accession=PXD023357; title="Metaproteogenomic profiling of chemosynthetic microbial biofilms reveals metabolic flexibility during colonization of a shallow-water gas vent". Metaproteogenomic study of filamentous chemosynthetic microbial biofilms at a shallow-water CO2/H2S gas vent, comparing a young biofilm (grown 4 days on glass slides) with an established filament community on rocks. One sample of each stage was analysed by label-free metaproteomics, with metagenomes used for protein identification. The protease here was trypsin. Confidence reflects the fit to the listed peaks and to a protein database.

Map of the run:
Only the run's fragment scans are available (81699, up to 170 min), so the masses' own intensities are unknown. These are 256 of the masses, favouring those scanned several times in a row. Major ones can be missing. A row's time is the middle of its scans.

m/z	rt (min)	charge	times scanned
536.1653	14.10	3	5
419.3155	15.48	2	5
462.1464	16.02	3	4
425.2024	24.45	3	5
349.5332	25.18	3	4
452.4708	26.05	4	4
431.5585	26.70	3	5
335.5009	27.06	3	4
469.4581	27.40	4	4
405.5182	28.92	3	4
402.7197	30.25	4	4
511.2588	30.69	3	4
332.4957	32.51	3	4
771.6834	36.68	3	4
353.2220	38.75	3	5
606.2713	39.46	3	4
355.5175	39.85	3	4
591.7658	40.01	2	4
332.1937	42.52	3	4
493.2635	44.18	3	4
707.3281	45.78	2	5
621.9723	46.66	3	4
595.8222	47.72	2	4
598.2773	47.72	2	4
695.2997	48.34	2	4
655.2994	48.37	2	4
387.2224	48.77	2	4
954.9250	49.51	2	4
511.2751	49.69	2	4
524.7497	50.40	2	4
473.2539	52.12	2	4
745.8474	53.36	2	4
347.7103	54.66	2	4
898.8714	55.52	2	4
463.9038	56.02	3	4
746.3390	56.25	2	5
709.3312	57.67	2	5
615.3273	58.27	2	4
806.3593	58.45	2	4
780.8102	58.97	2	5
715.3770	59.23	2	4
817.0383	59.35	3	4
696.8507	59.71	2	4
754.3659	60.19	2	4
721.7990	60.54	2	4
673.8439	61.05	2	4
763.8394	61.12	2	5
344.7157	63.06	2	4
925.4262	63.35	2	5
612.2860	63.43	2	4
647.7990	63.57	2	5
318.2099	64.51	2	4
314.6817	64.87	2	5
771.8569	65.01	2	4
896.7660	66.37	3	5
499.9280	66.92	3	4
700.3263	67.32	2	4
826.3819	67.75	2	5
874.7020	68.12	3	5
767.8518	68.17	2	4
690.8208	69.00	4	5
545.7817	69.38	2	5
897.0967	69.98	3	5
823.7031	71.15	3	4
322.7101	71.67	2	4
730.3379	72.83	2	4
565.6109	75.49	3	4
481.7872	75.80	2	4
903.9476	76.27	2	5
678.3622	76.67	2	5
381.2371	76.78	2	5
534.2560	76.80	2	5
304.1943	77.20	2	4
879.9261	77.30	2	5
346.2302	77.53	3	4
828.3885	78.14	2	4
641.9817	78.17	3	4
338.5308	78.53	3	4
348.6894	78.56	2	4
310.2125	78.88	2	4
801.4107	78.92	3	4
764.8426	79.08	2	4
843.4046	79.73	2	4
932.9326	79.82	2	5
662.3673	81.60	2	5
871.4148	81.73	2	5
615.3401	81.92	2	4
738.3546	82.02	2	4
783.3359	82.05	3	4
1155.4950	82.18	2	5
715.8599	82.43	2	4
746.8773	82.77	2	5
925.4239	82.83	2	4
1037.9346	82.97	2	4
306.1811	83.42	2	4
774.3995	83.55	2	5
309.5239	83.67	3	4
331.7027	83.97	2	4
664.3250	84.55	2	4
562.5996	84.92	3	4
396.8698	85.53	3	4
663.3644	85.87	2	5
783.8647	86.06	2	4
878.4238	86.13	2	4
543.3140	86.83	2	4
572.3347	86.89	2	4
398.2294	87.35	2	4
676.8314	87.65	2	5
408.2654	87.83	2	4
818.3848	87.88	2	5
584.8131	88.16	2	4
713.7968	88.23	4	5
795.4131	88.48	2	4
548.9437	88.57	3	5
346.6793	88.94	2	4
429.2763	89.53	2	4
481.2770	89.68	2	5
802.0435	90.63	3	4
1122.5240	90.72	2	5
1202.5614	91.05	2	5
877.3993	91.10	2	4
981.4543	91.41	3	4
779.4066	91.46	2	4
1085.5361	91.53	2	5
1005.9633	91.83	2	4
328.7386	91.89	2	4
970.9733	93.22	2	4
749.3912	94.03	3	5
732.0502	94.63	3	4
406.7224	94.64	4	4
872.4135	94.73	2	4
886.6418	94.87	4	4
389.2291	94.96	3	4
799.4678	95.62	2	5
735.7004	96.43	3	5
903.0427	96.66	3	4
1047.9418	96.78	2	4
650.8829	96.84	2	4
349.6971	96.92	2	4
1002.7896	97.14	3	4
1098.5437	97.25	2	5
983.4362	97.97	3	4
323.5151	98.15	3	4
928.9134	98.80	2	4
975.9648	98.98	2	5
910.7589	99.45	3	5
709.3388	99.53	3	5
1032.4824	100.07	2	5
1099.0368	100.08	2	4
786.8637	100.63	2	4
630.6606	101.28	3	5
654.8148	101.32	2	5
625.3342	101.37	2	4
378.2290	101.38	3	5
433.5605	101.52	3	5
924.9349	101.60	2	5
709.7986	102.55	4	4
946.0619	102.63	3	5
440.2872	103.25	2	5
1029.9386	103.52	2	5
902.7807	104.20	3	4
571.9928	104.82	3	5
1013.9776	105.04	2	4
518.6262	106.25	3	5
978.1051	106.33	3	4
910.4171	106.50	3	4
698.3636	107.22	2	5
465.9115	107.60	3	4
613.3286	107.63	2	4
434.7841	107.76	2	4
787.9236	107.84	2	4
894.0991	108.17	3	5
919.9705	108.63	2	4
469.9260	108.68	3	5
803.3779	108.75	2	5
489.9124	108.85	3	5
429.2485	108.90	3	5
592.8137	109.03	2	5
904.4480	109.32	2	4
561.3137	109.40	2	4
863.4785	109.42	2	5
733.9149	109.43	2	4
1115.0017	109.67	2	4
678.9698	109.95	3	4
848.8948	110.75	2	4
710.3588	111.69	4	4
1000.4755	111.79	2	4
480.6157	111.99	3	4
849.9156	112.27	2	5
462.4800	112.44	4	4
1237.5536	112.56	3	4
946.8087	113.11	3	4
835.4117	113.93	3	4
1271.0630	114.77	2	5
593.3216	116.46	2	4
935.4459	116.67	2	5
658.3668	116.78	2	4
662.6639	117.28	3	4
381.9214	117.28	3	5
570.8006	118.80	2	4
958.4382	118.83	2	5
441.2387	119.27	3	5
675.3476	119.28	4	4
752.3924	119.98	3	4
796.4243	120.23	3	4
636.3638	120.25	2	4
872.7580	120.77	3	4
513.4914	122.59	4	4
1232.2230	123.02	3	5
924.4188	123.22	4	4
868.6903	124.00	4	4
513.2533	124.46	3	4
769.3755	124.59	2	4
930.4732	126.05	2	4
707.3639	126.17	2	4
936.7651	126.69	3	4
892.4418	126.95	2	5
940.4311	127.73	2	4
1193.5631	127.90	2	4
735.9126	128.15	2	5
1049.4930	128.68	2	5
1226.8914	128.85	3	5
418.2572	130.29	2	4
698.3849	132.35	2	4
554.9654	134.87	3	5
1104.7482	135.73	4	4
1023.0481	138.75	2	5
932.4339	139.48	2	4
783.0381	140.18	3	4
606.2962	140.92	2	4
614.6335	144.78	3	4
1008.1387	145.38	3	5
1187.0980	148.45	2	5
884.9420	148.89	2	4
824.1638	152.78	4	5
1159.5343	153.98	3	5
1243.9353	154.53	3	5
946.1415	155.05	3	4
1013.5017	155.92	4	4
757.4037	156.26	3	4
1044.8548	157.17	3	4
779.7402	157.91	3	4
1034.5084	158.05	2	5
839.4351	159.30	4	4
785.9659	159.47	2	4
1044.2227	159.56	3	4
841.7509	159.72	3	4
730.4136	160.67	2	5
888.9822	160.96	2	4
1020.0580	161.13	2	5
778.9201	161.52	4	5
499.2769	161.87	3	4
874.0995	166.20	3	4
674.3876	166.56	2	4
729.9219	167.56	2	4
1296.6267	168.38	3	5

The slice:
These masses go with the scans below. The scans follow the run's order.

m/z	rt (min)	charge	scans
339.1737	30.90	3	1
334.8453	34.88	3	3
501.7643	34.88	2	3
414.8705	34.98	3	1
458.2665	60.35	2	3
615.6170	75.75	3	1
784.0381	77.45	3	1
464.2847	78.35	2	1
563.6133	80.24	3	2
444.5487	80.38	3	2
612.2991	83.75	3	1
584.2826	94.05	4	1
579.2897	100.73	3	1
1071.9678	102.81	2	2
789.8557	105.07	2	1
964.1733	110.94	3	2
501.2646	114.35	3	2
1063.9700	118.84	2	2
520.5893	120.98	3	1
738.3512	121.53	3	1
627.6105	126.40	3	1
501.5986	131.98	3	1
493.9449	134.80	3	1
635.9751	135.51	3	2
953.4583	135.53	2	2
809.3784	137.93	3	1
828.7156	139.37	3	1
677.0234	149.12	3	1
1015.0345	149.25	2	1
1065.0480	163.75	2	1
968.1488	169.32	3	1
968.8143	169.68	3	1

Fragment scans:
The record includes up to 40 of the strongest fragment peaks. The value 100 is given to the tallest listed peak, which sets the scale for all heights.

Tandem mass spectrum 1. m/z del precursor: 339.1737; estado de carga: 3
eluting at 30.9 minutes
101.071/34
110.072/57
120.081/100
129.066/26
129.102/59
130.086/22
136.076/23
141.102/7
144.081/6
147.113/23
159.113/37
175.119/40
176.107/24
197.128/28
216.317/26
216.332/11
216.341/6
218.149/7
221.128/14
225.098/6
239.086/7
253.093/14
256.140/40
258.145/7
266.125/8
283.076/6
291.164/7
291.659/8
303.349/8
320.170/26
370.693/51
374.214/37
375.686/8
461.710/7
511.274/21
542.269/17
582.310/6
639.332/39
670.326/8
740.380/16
Explained peaks: a2 101.071, imm(H) 110.072, imm(F) 120.081, b2 129.066, y1 175.119, y4(2+) 256.140, internal HQ 266.125, y5(2+) 291.659, y6(2+) 320.170, y7(2+) 370.693, y3 374.214, y4 511.274, y5 582.310, y6 639.332, y7 740.380
Best match: GAFTGAHQAR [0.99]

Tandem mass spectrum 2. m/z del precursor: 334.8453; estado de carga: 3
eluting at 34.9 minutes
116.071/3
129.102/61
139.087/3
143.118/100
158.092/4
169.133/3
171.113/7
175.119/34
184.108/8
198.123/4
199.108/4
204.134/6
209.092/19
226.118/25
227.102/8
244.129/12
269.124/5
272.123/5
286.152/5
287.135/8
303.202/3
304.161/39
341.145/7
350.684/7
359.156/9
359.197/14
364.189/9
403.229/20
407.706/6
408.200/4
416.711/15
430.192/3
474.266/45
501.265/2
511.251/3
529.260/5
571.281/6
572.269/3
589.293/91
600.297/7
Explained peaks: a2 143.118, y1-NH3 158.092, b2 171.113, y1 175.119, b4-NH3(2+) 199.108, internal DK 244.129, y2-H2O 286.152, y2-NH3 287.135, y2 304.161, y6-NH3(2+) 350.684, internal DKD 359.156, y6(2+) 359.197, y3 403.229, y7-H2O(2+) 407.706, y7-NH3(2+) 408.200, y7(2+) 416.711, internal DKDA 430.192, y4 474.266, a5 501.265, b5-H2O 511.251, b5 529.260, y5-H2O 571.281, y5-NH3 572.269, y5 589.293, b6 600.297
Best match: GIDKDAVER [0.99]

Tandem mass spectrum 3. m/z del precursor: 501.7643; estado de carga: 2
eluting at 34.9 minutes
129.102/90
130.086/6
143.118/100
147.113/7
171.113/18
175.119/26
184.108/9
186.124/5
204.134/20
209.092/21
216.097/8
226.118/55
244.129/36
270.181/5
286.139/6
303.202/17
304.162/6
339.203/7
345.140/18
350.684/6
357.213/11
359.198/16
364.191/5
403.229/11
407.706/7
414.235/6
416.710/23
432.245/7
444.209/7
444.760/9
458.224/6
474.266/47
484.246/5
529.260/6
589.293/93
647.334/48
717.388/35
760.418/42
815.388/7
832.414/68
The same neutral mass as scan 2, at another charge and at about the same time. Shared peaks include that scan's b5, y1, y2, y3, y4, y5, y6(2+) and y7(2+).
Explained peaks: a2 143.118, b2 171.113, y1 175.119, internal DK 244.129, b3 286.139, y2 304.162, y6-NH3(2+) 350.684, internal IDK 357.213, y6(2+) 359.198, y3 403.229, y7-H2O(2+) 407.706, b4 414.235, y7(2+) 416.710, y4 474.266, b5 529.260, y5 589.293, y6 717.388, y7-NH3 815.388, y7 832.414
Best match: GIDKDAVER [0.99]

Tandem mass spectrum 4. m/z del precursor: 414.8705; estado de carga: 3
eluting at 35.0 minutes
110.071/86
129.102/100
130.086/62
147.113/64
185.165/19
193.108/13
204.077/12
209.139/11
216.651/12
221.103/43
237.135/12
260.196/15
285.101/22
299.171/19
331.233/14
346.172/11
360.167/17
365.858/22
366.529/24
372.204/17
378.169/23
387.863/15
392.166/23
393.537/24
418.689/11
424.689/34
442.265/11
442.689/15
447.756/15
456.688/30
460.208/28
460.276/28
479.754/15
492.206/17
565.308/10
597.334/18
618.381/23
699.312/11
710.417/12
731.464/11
Explained peaks: no assignments
Best match: no reliable match

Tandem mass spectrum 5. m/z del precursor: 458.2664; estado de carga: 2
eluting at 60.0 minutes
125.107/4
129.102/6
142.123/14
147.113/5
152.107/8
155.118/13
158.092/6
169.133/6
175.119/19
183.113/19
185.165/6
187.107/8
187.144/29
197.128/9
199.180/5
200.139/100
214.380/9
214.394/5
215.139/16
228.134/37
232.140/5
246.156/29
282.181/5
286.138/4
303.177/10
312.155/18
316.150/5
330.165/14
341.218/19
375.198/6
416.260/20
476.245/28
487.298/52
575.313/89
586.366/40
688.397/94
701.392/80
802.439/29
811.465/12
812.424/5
Explained peaks: y1-NH3 158.092, y1 175.119, a2 200.139, b2 228.134, y2 246.156, internal VTE-H2O 312.155, internal VTE 330.165, b3 341.218, y3 375.198, y4 476.245, y5 575.313, y6 688.397
Best match: NLIVTEAR [0.95]

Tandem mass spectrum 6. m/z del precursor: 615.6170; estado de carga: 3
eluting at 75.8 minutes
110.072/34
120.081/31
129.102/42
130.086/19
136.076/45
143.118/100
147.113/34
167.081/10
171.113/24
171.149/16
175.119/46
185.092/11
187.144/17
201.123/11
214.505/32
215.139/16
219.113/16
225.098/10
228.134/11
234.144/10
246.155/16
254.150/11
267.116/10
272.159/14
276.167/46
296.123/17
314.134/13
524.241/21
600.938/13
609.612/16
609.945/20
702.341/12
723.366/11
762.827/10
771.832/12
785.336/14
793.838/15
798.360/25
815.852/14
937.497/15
Explained peaks: imm(H) 110.072, imm(Y) 136.076, a2 143.118, b2 171.113, y1 175.119, internal IT-CO 187.144, internal IT 215.139, internal SH 225.098, b3-H2O 254.150, b3 272.159, y2 276.167, b10(2+) 524.241, prec-H2O(3+) 609.612, prec-NH3(3+) 609.945, b14(2+) 785.336, y6 798.360
Best match: GITIATSHVEYETETR + a calcium ion in place of two protons (+37.947 Da) (site open) [0.40]

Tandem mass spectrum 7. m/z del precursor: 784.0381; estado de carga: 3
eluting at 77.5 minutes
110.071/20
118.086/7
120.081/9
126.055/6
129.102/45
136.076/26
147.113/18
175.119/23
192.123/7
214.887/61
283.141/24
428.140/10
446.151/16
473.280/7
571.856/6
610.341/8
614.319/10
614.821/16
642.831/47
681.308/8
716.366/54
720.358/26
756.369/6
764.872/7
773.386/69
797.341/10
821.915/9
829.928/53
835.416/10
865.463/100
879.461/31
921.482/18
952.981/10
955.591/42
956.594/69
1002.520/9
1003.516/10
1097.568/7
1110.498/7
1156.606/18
Explained peaks: imm(H) 110.071, imm(F) 120.081, y1 175.119, internal GPQ 283.141, b4-H2O 428.140, b4 446.151, y4 473.280, y5 610.341, y11(2+) 614.319, y12(2+) 642.831, y13(2+) 716.366, y14-NH3(2+) 764.872, y14(2+) 773.386, y15(2+) 829.928, y8 865.463, y16(2+) 879.461, y17(2+) 952.981, y9 1002.520, y9+i 1003.516
Best match: DDNTM(+15.99)VINFGPQHPSAHGQLR [0.99]

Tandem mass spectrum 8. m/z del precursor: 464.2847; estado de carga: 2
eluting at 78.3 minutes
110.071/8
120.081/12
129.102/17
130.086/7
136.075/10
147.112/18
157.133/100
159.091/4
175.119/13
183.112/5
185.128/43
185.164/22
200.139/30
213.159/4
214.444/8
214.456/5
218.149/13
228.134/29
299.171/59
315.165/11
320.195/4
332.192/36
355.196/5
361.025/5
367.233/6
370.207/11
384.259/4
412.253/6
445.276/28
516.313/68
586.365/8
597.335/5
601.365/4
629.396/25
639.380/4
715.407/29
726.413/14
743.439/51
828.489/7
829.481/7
Explained peaks: y1-H2O 129.102, y1-NH3 130.086, y1 147.112, a2 157.133, b2 185.128, y2-H2O 200.139, y2 218.149, internal IN 228.134, b3 299.171, y3-NH3 315.165, y3 332.192, internal AINA 370.207, a4 384.259, b4 412.253, y4 445.276, y5 516.313, y6 629.396, y7-NH3 726.413, y7 743.439
Best match: AINIAINAK [0.98]

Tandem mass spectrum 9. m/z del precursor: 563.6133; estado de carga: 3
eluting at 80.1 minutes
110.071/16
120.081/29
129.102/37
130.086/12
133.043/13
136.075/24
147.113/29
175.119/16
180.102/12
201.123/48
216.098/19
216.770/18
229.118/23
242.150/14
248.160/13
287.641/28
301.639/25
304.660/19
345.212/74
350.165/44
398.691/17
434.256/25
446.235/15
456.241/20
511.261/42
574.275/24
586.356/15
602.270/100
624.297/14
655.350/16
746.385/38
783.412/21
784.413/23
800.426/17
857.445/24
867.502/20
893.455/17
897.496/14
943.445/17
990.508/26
Explained peaks: imm(F) 120.081, y1-H2O 129.102, y1-NH3 130.086, imm(C(cam)) 133.043, y1 147.113, internal IQ 242.150, y2 248.160, b5(2+) 301.639, y3 345.212, b6(2+) 350.165, b7(2+) 398.691, y4-NH3 456.241, a5 574.275, y5 586.356, b5 602.270, y10(2+) 624.297, y6 746.385, y7 893.455, b8 943.445, y8 990.508
Best match: TSRPC(+57.02)PPFC(+57.02)IQPTK [0.99]

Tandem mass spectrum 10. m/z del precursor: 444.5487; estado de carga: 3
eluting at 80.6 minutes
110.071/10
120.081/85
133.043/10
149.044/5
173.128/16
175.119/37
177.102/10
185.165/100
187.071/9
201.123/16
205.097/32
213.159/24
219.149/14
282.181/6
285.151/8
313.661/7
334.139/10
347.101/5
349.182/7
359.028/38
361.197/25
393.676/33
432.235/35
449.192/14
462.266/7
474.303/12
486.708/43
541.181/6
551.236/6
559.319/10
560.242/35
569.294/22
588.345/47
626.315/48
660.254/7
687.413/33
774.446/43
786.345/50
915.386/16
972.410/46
Explained peaks: imm(H) 110.071, imm(F) 120.081, imm(C(cam)) 133.043, y1 175.119, internal FG-CO 177.102, a2 185.165, internal GE 187.071, internal FG 205.097, b2 213.159, y4(2+) 285.151, y5(2+) 313.661, internal FGE 334.139, internal GEC(+57.02) 347.101, y2 361.197, y6(2+) 393.676, y3 432.235, y7-H2O(2+) 449.192, y8(2+) 486.708, y9-H2O(2+) 551.236, y9(2+) 560.242, y4 569.294, y5 626.315, y6 786.345, y7 915.386, y8 972.410
Best match: IVFGEC(+57.02)GHAWR [0.99]

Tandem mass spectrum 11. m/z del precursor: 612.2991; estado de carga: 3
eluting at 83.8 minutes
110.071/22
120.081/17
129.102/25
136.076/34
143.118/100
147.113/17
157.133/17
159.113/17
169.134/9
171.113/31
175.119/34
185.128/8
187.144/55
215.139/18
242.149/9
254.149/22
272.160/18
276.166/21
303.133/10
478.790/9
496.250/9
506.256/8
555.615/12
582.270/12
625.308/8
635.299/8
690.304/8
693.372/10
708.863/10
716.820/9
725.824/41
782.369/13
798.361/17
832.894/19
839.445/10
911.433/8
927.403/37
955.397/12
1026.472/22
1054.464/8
Explained peaks: imm(H) 110.071, imm(Y) 136.076, a2 143.118, internal IA-CO 157.133, b2 171.113, y1 175.119, internal IA 185.128, internal IT-CO 187.144, internal IT 215.139, b3-H2O 254.149, b3 272.160, y2 276.166, y4 506.256, y9(2+) 582.270, y5 635.299, y11(2+) 690.304, y12-H2O(2+) 716.820, y12(2+) 725.824, y13(2+) 782.369, y6 798.361, y14(2+) 832.894, y7 927.403, y8 1026.472
Best match: GITIATS(+27.99)HVEYETETR [0.45] / GITIAT(+27.99)SHVEYETETR [0.45]

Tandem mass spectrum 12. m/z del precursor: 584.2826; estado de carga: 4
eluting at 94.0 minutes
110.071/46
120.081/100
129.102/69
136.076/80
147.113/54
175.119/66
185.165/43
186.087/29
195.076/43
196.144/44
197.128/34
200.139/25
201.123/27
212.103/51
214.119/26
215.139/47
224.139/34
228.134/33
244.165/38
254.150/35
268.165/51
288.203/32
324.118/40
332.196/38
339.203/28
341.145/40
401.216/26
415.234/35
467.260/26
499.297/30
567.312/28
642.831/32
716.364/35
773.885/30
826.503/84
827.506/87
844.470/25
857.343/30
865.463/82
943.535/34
Compared with scan 7, the neutral mass is about 15.99 Da lighter. The peaks in common include scan 7's y1, y8, y12(2+) and y13(2+).
Explained peaks: imm(H) 110.071, imm(F) 120.081, y1 175.119, y2 288.203, y12(2+) 642.831, y13(2+) 716.364, y8 865.463
Best match: DDNTMVINFGPQHPSAHGQLR [0.90]

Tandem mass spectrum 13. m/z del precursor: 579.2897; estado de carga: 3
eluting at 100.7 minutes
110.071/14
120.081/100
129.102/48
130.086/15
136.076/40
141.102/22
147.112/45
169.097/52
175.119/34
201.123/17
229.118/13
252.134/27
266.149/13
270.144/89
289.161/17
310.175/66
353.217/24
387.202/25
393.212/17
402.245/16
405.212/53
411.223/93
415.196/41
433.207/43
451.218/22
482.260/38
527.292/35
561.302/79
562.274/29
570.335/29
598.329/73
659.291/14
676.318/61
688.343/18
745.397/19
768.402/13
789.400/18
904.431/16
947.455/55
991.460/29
Explained peaks: imm(F) 120.081, y1 175.119, y2 289.161, y3 402.245, b4 527.292, y4 562.274, a5 570.335, b5 598.329, y5-NH3 659.291, y5 676.318, b6 745.397, y6 789.400, y7 904.431, b8 947.455, y8 991.460
Best match: RLEQAFSDLNC(+57.02)LNR [0.99]

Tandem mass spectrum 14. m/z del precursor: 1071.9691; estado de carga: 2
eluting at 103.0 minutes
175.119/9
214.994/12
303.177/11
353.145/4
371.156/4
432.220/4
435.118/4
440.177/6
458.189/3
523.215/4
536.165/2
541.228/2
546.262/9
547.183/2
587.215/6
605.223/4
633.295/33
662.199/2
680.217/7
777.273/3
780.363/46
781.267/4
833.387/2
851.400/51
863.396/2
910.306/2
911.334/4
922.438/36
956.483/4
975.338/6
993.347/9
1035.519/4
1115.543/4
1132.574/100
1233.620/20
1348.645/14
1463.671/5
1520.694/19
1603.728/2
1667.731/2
Explained peaks: y1 175.119, y2 303.177, b4-H2O 371.156, y3 432.220, internal M(+15.99)GDD 435.118, b5-H2O 458.189, y4 546.262, b6-H2O 605.223, y5 633.295, b8-H2O 777.273, y6 780.363, y7-H2O 833.387, y7 851.400, b9 910.306, y8 922.438, b10-H2O 993.347, y9 1035.519, y10-NH3 1115.543, y10 1132.574, y11 1233.620, y12 1348.645, y13 1463.671, y14 1520.694, y15-CH4SO 1603.728, y15 1667.731
Best match: ETTGSM(+15.99)GDDTPIAAFSNEQR [0.50] / ETTGSM(+15.99)GDDTPLAAFSNEQR [0.50]

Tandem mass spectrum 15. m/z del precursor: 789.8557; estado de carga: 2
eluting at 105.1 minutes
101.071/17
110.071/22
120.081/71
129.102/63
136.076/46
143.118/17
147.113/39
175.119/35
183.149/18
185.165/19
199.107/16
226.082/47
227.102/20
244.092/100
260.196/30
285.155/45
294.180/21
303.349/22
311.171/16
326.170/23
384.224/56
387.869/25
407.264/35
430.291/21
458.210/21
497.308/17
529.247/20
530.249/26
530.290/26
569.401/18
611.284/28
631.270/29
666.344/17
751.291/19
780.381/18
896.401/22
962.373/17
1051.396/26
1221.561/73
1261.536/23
Explained peaks: imm(F) 120.081, y1-H2O 129.102, a2 143.118, y1 147.113, y11(2+) 631.270, y6 751.291, y9 1051.396, y11 1261.536
Best match: GIFPIDNAN(+0.98)EEAC(+57.02)K [0.45]

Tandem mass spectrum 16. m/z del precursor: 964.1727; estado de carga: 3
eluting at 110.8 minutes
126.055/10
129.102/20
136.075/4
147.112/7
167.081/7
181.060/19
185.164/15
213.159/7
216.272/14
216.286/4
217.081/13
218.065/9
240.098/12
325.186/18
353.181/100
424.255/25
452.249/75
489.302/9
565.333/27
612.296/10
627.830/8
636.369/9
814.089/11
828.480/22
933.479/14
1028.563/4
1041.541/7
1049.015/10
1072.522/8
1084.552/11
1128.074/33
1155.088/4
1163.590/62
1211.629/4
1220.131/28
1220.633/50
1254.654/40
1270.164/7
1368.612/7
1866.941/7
Explained peaks: no assignments
Best match: no peptide assigned

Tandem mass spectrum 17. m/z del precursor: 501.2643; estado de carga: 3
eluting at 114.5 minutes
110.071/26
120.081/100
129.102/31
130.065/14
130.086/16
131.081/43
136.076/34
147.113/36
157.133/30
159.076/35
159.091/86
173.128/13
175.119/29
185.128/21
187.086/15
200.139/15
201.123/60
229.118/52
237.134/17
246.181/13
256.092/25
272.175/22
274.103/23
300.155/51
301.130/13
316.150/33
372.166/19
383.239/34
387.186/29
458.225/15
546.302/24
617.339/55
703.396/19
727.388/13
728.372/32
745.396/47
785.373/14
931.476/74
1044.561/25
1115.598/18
Explained peaks: imm(H) 110.071, y1-H2O 129.102, y1-NH3 130.086, a2 131.081, imm(Y) 136.076, y1 147.113, internal LA-CO 157.133, b2 159.076, imm(W) 159.091, internal LA 185.128, internal DL-CO 201.123, internal DL 229.118, internal HV 237.134, y2 246.181, b3-H2O 256.092, b3 274.103, internal DLA 300.155, internal YH 301.130, internal SDL 316.150, internal AYH 372.166, y3 383.239, b4 387.186, b5 458.225, y4 546.302, y5 617.339, y6-NH3 728.372, y6 745.396, y7 931.476, y8 1044.561, y9 1115.598
Best match: ASDLALWQAYHVK [0.99]

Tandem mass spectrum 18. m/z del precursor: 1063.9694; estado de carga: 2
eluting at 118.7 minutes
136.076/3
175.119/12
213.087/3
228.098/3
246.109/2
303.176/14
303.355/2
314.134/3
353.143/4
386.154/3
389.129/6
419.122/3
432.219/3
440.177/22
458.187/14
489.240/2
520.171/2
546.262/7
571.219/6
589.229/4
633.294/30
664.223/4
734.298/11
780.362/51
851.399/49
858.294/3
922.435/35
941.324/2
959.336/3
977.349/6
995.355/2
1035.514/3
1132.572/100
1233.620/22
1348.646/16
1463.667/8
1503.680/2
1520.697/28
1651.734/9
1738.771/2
Explained peaks: y1 175.119, b2-H2O 213.087, internal TGS-H2O 228.098, internal TGS 246.109, y2 303.176, b3-H2O 314.134, internal GDDT 389.129, internal MGDD 419.122, y3 432.219, b5-H2O 458.187, y4 546.262, b6-H2O 589.229, y5 633.294, y6 780.362, y7 851.399, y8 922.435, b10-H2O 977.349, b10 995.355, y9 1035.514, y10 1132.572, y11 1233.620, y12 1348.646, y13 1463.667, y14-NH3 1503.680, y14 1520.697, y15 1651.734, y16 1738.771
Best match: ETTGSMGDDTPIAAFSNEQR [0.50] / ETTGSMGDDTPLAAFSNEQR [0.50]

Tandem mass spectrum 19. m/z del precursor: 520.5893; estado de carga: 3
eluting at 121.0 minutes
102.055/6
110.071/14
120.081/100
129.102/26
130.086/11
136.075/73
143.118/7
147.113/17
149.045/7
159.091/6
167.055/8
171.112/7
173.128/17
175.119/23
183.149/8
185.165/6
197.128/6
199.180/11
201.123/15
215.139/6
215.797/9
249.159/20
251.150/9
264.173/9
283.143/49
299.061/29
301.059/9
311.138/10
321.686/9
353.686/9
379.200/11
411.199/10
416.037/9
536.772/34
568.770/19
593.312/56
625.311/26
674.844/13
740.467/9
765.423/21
Explained peaks: imm(F) 120.081, imm(Y) 136.075, internal LS-CO 173.128, y1 175.119, internal LS 201.123, a2 283.143, b2 311.138, y5-CH4SO(2+) 321.686, y5(2+) 353.686, y6-CH4SO(2+) 379.200, y6(2+) 411.199, y9-CH4SO(2+) 536.772, y9(2+) 568.770, y10-CH4SO(2+) 593.312, y10(2+) 625.311
Best match: FYLSLDDDLM(+15.99)RR [0.80]

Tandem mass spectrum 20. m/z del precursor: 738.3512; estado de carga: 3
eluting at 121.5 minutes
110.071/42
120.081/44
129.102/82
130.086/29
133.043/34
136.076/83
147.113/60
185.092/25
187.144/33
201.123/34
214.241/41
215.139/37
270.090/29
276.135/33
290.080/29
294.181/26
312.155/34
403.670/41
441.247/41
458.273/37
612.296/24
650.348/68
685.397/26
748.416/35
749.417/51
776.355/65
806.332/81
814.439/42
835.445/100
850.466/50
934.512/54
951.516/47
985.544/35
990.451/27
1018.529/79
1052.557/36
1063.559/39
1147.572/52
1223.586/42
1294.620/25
Explained peaks: imm(H) 110.071, imm(F) 120.081, y1-H2O 129.102, y1-NH3 130.086, imm(C(cam)) 133.043, y1 147.113, b2 276.135, internal C(+57.02)E 290.080, y2 294.181, b7(2+) 403.670, y3 441.247, y10(2+) 612.296, y6 748.416, b7 806.332, y7 835.445, y8 934.512, b9 990.451, y9 1063.559, y10 1223.586, y11 1294.620
Best match: M(+15.99)KETNADLAC(+57.02)EVSGHIFFK [0.99]

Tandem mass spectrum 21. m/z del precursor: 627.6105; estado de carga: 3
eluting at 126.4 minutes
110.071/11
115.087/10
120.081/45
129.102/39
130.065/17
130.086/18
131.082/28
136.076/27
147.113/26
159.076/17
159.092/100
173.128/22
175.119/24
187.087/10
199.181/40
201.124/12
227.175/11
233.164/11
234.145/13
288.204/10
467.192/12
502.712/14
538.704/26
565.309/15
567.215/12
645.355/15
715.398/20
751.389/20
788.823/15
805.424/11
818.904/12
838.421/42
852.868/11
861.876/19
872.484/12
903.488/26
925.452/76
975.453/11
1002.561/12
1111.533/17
Explained peaks: y1-H2O 129.102, y1-NH3 130.086, a2 131.082, imm(Y) 136.076, y1 147.113, b2 159.076, imm(W) 159.092, y2 234.145, y8 805.424, y16-H2O(2+) 852.868, y16(2+) 861.876
Best match: SAGYYNGPIDGIWGSASK and a calcium ion in place of two protons (+37.947 Da), position not fixed by the fragments [0.40]

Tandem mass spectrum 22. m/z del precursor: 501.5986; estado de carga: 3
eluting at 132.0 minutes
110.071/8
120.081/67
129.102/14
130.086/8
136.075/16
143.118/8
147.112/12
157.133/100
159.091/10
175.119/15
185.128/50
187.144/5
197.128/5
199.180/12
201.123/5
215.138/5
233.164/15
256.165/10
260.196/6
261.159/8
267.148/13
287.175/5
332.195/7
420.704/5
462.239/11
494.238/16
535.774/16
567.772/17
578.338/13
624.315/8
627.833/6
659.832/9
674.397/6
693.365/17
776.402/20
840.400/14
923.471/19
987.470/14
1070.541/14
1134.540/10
Explained peaks: imm(F) 120.081, y1-H2O 129.102, y1-NH3 130.086, y1 147.112, a2 157.133, b2 185.128, internal LF-CO 233.164, b3 256.165, internal LF 261.159, internal ALF 332.195, y6(2+) 420.704, y7-CH4SO(2+) 462.239, y7(2+) 494.238, y8-CH4SO(2+) 535.774, y8(2+) 567.772, y4 578.338, y9(2+) 624.315, y10-CH4SO(2+) 627.833, y10(2+) 659.832, y5 693.365, y6-CH4SO 776.402, y6 840.400, y7-CH4SO 923.471, y7 987.470, y8-CH4SO 1070.541, y8 1134.540
Best match: ALALFFM(+15.99)DQFRK [0.99]

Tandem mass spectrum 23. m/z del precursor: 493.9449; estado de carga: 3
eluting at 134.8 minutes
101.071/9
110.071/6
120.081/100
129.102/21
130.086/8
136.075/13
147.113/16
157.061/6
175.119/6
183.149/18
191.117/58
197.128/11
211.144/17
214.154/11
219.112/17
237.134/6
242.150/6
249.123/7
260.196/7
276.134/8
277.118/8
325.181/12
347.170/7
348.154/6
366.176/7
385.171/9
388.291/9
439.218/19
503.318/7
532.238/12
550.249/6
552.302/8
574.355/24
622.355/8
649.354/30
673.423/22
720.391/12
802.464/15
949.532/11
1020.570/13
Explained peaks: imm(Q) 101.071, imm(F) 120.081, y1-H2O 129.102, y1-NH3 130.086, y1 147.113, a2 191.117, internal QL-CO 214.154, b2 219.112, internal QL 242.150, internal FE-CO 249.123, y2 260.196, internal FQ 276.134, internal FE 277.118, b3 347.170, internal AFE 348.154, y3 388.291, y4 503.318, y5 574.355, y11-H2O(2+) 622.355, y6 673.423, y7 802.464, y8 949.532, y9 1020.570
Best match: AFQLAFEVADKLK [0.60] / AFQLAFEVADKIK [0.20] / AFQIAFEVADKLK [0.20]

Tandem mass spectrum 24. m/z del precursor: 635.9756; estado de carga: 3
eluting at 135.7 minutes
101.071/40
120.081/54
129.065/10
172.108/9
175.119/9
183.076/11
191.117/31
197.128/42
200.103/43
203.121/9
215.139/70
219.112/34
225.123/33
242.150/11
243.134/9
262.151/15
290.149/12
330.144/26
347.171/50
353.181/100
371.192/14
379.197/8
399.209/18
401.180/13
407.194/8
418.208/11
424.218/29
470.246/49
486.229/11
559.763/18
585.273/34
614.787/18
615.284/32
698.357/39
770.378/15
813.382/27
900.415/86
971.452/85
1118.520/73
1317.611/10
Explained peaks: imm(Q) 101.071, imm(F) 120.081, internal QA-CO 172.108, y1 175.119, internal AF-CO 191.117, internal QA 200.103, a2 215.139, internal AF 219.112, b2-H2O 225.123, internal LQ 242.150, b2 243.134, y2 262.151, internal AFA 290.149, internal QAF 347.171, b3-H2O 353.181, b3 371.192, y3 399.209, y7(2+) 407.194, internal QAFA 418.208, b4-H2O 424.218, y4 470.246, y9(2+) 486.229, y10(2+) 559.763, y5 585.273, y11-H2O(2+) 614.787, y11-NH3(2+) 615.284, y6 698.357, b7-H2O 770.378, y7 813.382, y8 900.415, y9 971.452, y10 1118.520, y12 1317.611
Best match: ELQAFAQFASDLDAHSR [0.99]

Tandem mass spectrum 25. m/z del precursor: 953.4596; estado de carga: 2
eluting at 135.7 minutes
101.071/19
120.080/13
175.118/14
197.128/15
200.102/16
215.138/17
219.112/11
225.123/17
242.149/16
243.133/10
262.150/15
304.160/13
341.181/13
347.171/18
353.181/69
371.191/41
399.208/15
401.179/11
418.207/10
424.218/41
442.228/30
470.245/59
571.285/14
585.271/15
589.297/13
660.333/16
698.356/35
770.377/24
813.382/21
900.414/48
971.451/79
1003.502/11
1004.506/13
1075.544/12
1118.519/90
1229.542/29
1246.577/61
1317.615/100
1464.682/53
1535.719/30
The same neutral mass as scan 24, at another charge and at about the same time. The peaks in common include scan 24's y4, y5, y6, y7, y8, y9, y10 and y12.
Explained peaks: imm(Q) 101.071, imm(F) 120.080, y1 175.118, internal QA 200.102, a2 215.138, internal AF 219.112, b2-H2O 225.123, internal LQ 242.149, b2 243.133, y2 262.150, internal QAF 347.171, b3-H2O 353.181, b3 371.191, y3 399.208, internal QAFA 418.207, b4-H2O 424.218, b4 442.228, y4 470.245, b5-H2O 571.285, y5 585.271, b5 589.297, b6 660.333, y6 698.356, b7-H2O 770.377, y7 813.382, y8 900.414, y9 971.451, y10 1118.519, y11-NH3 1229.542, y11 1246.577, y12 1317.615, y13 1464.682, y14 1535.719
Best match: ELQAFAQFASDLDAHSR [0.99]

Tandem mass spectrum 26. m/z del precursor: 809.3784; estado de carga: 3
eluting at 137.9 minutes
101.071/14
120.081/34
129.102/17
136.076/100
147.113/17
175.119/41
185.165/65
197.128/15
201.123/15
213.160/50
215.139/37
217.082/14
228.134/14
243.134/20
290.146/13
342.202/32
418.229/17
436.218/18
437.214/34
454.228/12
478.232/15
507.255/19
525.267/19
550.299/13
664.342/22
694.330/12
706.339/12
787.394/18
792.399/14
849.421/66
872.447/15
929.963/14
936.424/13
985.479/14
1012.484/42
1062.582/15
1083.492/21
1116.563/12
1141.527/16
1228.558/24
Explained peaks: imm(Q) 101.071, imm(F) 120.081, imm(Y) 136.076, y1 175.119, a2 215.139, internal ES 217.082, internal NL 228.134, b2 243.134, y2 290.146, y3 437.214, b4-H2O 454.228, b5-H2O 525.267, y4 550.299, y5 664.342, b6 706.339, y6 792.399, y7 849.421, y8 1012.484, y18-H2O(2+) 1083.492, y9 1141.527, y10 1228.558
Best match: EIQTAYLESYSEYGQNLFDR [0.50] / EIQTAYLESYSEYGQNIFDR [0.50]

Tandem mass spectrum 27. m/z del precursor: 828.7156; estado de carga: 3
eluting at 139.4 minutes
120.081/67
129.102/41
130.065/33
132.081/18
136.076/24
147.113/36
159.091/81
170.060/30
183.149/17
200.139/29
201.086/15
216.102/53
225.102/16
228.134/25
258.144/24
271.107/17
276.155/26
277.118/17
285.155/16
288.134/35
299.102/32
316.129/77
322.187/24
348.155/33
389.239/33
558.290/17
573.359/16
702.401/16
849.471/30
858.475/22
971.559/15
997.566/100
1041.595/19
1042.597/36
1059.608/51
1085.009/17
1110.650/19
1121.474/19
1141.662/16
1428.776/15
Explained peaks: no assignments
Best match: none found

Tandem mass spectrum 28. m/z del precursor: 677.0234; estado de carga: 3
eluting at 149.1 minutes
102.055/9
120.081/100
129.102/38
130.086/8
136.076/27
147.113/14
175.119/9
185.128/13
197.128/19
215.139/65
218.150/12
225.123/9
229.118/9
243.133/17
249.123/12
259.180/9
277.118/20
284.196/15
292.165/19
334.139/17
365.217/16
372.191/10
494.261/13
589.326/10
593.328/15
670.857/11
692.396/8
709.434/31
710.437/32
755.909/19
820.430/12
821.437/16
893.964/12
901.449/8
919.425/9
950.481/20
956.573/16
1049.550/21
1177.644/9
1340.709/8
Explained peaks: a1 102.055, imm(F) 120.081, y1-H2O 129.102, y1-NH3 130.086, imm(Y) 136.076, y1 147.113, a2 215.139, y2 218.150, b2-H2O 225.123, internal VE 229.118, b2 243.133, internal FE-CO 249.123, internal FE 277.118, internal YK 292.165, internal FEG 334.139, y3 365.217, b3-H2O 372.191, y4 494.261, y10(2+) 589.326, y5 593.328, y11(2+) 670.857, y6 692.396, y13(2+) 755.909, y14(2+) 820.430, y7 821.437, y15(2+) 893.964, y8 950.481, y9 1049.550, y10 1177.644, y11 1340.709
Best match: ELFEGIYKVEEVVEFAK [0.99]

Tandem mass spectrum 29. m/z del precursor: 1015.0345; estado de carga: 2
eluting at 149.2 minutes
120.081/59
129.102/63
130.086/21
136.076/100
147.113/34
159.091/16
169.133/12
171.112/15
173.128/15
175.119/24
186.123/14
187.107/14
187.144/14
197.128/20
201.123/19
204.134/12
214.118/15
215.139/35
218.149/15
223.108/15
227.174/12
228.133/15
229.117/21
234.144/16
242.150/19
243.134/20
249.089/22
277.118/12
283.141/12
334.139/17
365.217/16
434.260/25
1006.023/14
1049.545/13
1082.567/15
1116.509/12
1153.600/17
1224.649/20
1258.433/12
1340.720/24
Same neutral mass as scan 28, at another charge and at about the same time. The peaks in common include that scan's b2, y1, y2, y3, y9 and y11.
Explained peaks: imm(F) 120.081, y1-H2O 129.102, y1-NH3 130.086, imm(Y) 136.076, y1 147.113, internal GI 171.112, y2-NH3 201.123, a2 215.139, y2 218.149, internal VE 229.117, b2 243.134, internal FE 277.118, internal FEG 334.139, y3 365.217, prec-H2O(2+) 1006.023, y9 1049.545, y11 1340.720
Best match: ELFEGIYKVEEVVEFAK [0.90]

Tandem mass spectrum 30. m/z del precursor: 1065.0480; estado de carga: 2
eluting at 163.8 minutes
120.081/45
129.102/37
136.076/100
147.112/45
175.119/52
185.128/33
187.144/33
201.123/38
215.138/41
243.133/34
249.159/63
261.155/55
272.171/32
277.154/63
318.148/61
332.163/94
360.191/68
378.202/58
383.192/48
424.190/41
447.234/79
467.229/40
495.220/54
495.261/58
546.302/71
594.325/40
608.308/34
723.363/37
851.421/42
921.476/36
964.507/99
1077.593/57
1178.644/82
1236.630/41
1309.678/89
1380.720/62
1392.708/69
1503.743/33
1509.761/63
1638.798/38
Explained peaks: imm(F) 120.081, y1-H2O 129.102, imm(Y) 136.076, y1 147.112, b2 185.128, y2 261.155, b3 332.163, internal M(+15.99)YL 424.190, y3 447.234, y4 546.302, b5 608.308, y7 921.476, y10 1236.630, y12 1392.708, y13-NH3 1503.743
Best match: LAM(+15.99)YLQGVESVFDIVWNK via the M+1 peak [0.99]

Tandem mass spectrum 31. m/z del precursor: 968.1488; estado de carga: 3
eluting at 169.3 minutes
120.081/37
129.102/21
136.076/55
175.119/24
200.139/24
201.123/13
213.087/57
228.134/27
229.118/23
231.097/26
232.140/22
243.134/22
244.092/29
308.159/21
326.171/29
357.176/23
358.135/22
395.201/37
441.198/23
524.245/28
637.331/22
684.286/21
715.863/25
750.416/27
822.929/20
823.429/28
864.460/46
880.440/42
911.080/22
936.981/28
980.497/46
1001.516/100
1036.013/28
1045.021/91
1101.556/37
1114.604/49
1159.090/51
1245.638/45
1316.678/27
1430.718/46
Explained peaks: imm(Y) 136.076, y1 175.119, internal NI-CO 200.139, internal SI 201.123, b2-H2O 213.087, internal NI 228.134, internal LD 229.118, b2 231.097, y2 232.140, internal IE 243.134, internal DQ 244.092, b3-H2O 326.171, internal LDQ 357.176, internal DQN 358.135, y3 395.201, b4-H2O 441.198, y4 524.245, y5 637.331, b6-NH3 684.286, y12(2+) 715.863, y6 750.416, y14(2+) 822.929, y14(2+)+i 823.429, y7 864.460, y15(2+) 880.440, y16(2+) 936.981, y17(2+) 980.497, y8 1001.516, y18-H2O(2+) 1036.013, y18(2+) 1045.021, y19(2+) 1101.556, y9 1114.604, y10 1245.638, y11 1316.678, y12 1430.718
Best match: ETLDQNIESIDTLNAMIHNLLEYGR [0.99]

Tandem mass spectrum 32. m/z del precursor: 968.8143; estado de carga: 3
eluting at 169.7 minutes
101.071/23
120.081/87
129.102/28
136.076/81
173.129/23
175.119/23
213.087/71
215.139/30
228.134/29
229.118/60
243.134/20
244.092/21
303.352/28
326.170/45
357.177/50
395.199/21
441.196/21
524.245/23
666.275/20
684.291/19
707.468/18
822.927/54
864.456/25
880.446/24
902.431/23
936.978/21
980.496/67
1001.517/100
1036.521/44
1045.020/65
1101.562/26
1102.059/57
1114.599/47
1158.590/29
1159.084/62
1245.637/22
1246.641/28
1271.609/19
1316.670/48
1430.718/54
Explained peaks: imm(Q) 101.071, imm(Y) 136.076, y1 175.119, b2-H2O 213.087, internal TL 215.139, internal NI 228.134, internal LD 229.118, internal IE 243.134, internal DQ 244.092, b3-H2O 326.170, internal LDQ 357.177, y3 395.199, b4-H2O 441.196, y4 524.245, y14(2+) 822.927, y7 864.456, y15(2+) 880.446, y16(2+) 936.978, y17(2+) 980.496, y8 1001.517, y18(2+) 1045.020, y19(2+) 1101.562, y19(2+)+i 1102.059, y9 1114.599, y20(2+) 1158.590, y20(2+)+i 1159.084, y10 1245.637, y10+i 1246.641, y22-NH3(2+) 1271.609, y11 1316.670, y12 1430.718
Best match: ETLDQNIESIDTLNAMIHNLLEYGR via the M+2 peak [0.95]

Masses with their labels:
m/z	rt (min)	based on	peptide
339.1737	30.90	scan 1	GAFTGAHQAR
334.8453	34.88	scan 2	GIDKDAVER
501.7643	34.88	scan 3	GIDKDAVER
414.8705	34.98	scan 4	unlabelled
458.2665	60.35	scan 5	NLIVTEAR
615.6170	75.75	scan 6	GITIATSHVEYETETR and a calcium ion in place of two protons (+37.947 Da), position not fixed by the fragments (only a guess)
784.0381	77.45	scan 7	DDNTM(+15.99)VINFGPQHPSAHGQLR
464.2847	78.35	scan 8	AINIAINAK
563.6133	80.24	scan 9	TSRPC(+57.02)PPFC(+57.02)IQPTK
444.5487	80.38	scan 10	IVFGEC(+57.02)GHAWR
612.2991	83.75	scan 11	GITIATS(+27.99)HVEYETETR (site uncertain)
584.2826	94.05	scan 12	DDNTMVINFGPQHPSAHGQLR
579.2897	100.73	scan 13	RLEQAFSDLNC(+57.02)LNR
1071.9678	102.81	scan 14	ETTGSM(+15.99)GDDTPIAAFSNEQR (I or L uncertain)
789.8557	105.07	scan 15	GIFPIDNAN(+0.98)EEAC(+57.02)K (only a guess)
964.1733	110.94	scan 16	unlabelled
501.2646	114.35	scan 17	ASDLALWQAYHVK
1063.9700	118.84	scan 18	ETTGSMGDDTPIAAFSNEQR (I or L uncertain)
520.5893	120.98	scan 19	FYLSLDDDLM(+15.99)RR (uncertain)
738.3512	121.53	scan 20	M(+15.99)KETNADLAC(+57.02)EVSGHIFFK
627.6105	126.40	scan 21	SAGYYNGPIDGIWGSASK plus a calcium ion in place of two protons (+37.947 Da), site not determined (only a guess)
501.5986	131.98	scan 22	ALALFFM(+15.99)DQFRK
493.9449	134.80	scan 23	AFQLAFEVADKLK (I or L uncertain)
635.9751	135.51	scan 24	ELQAFAQFASDLDAHSR
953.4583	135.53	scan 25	ELQAFAQFASDLDAHSR
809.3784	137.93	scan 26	EIQTAYLESYSEYGQNLFDR (I or L uncertain)
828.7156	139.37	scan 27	unlabelled
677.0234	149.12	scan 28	ELFEGIYKVEEVVEFAK
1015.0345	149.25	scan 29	ELFEGIYKVEEVVEFAK
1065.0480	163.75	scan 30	LAM(+15.99)YLQGVESVFDIVWNK via the M+1 peak
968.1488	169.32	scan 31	ETLDQNIESIDTLNAMIHNLLEYGR
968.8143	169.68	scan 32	ETLDQNIESIDTLNAMIHNLLEYGR via the M+2 peak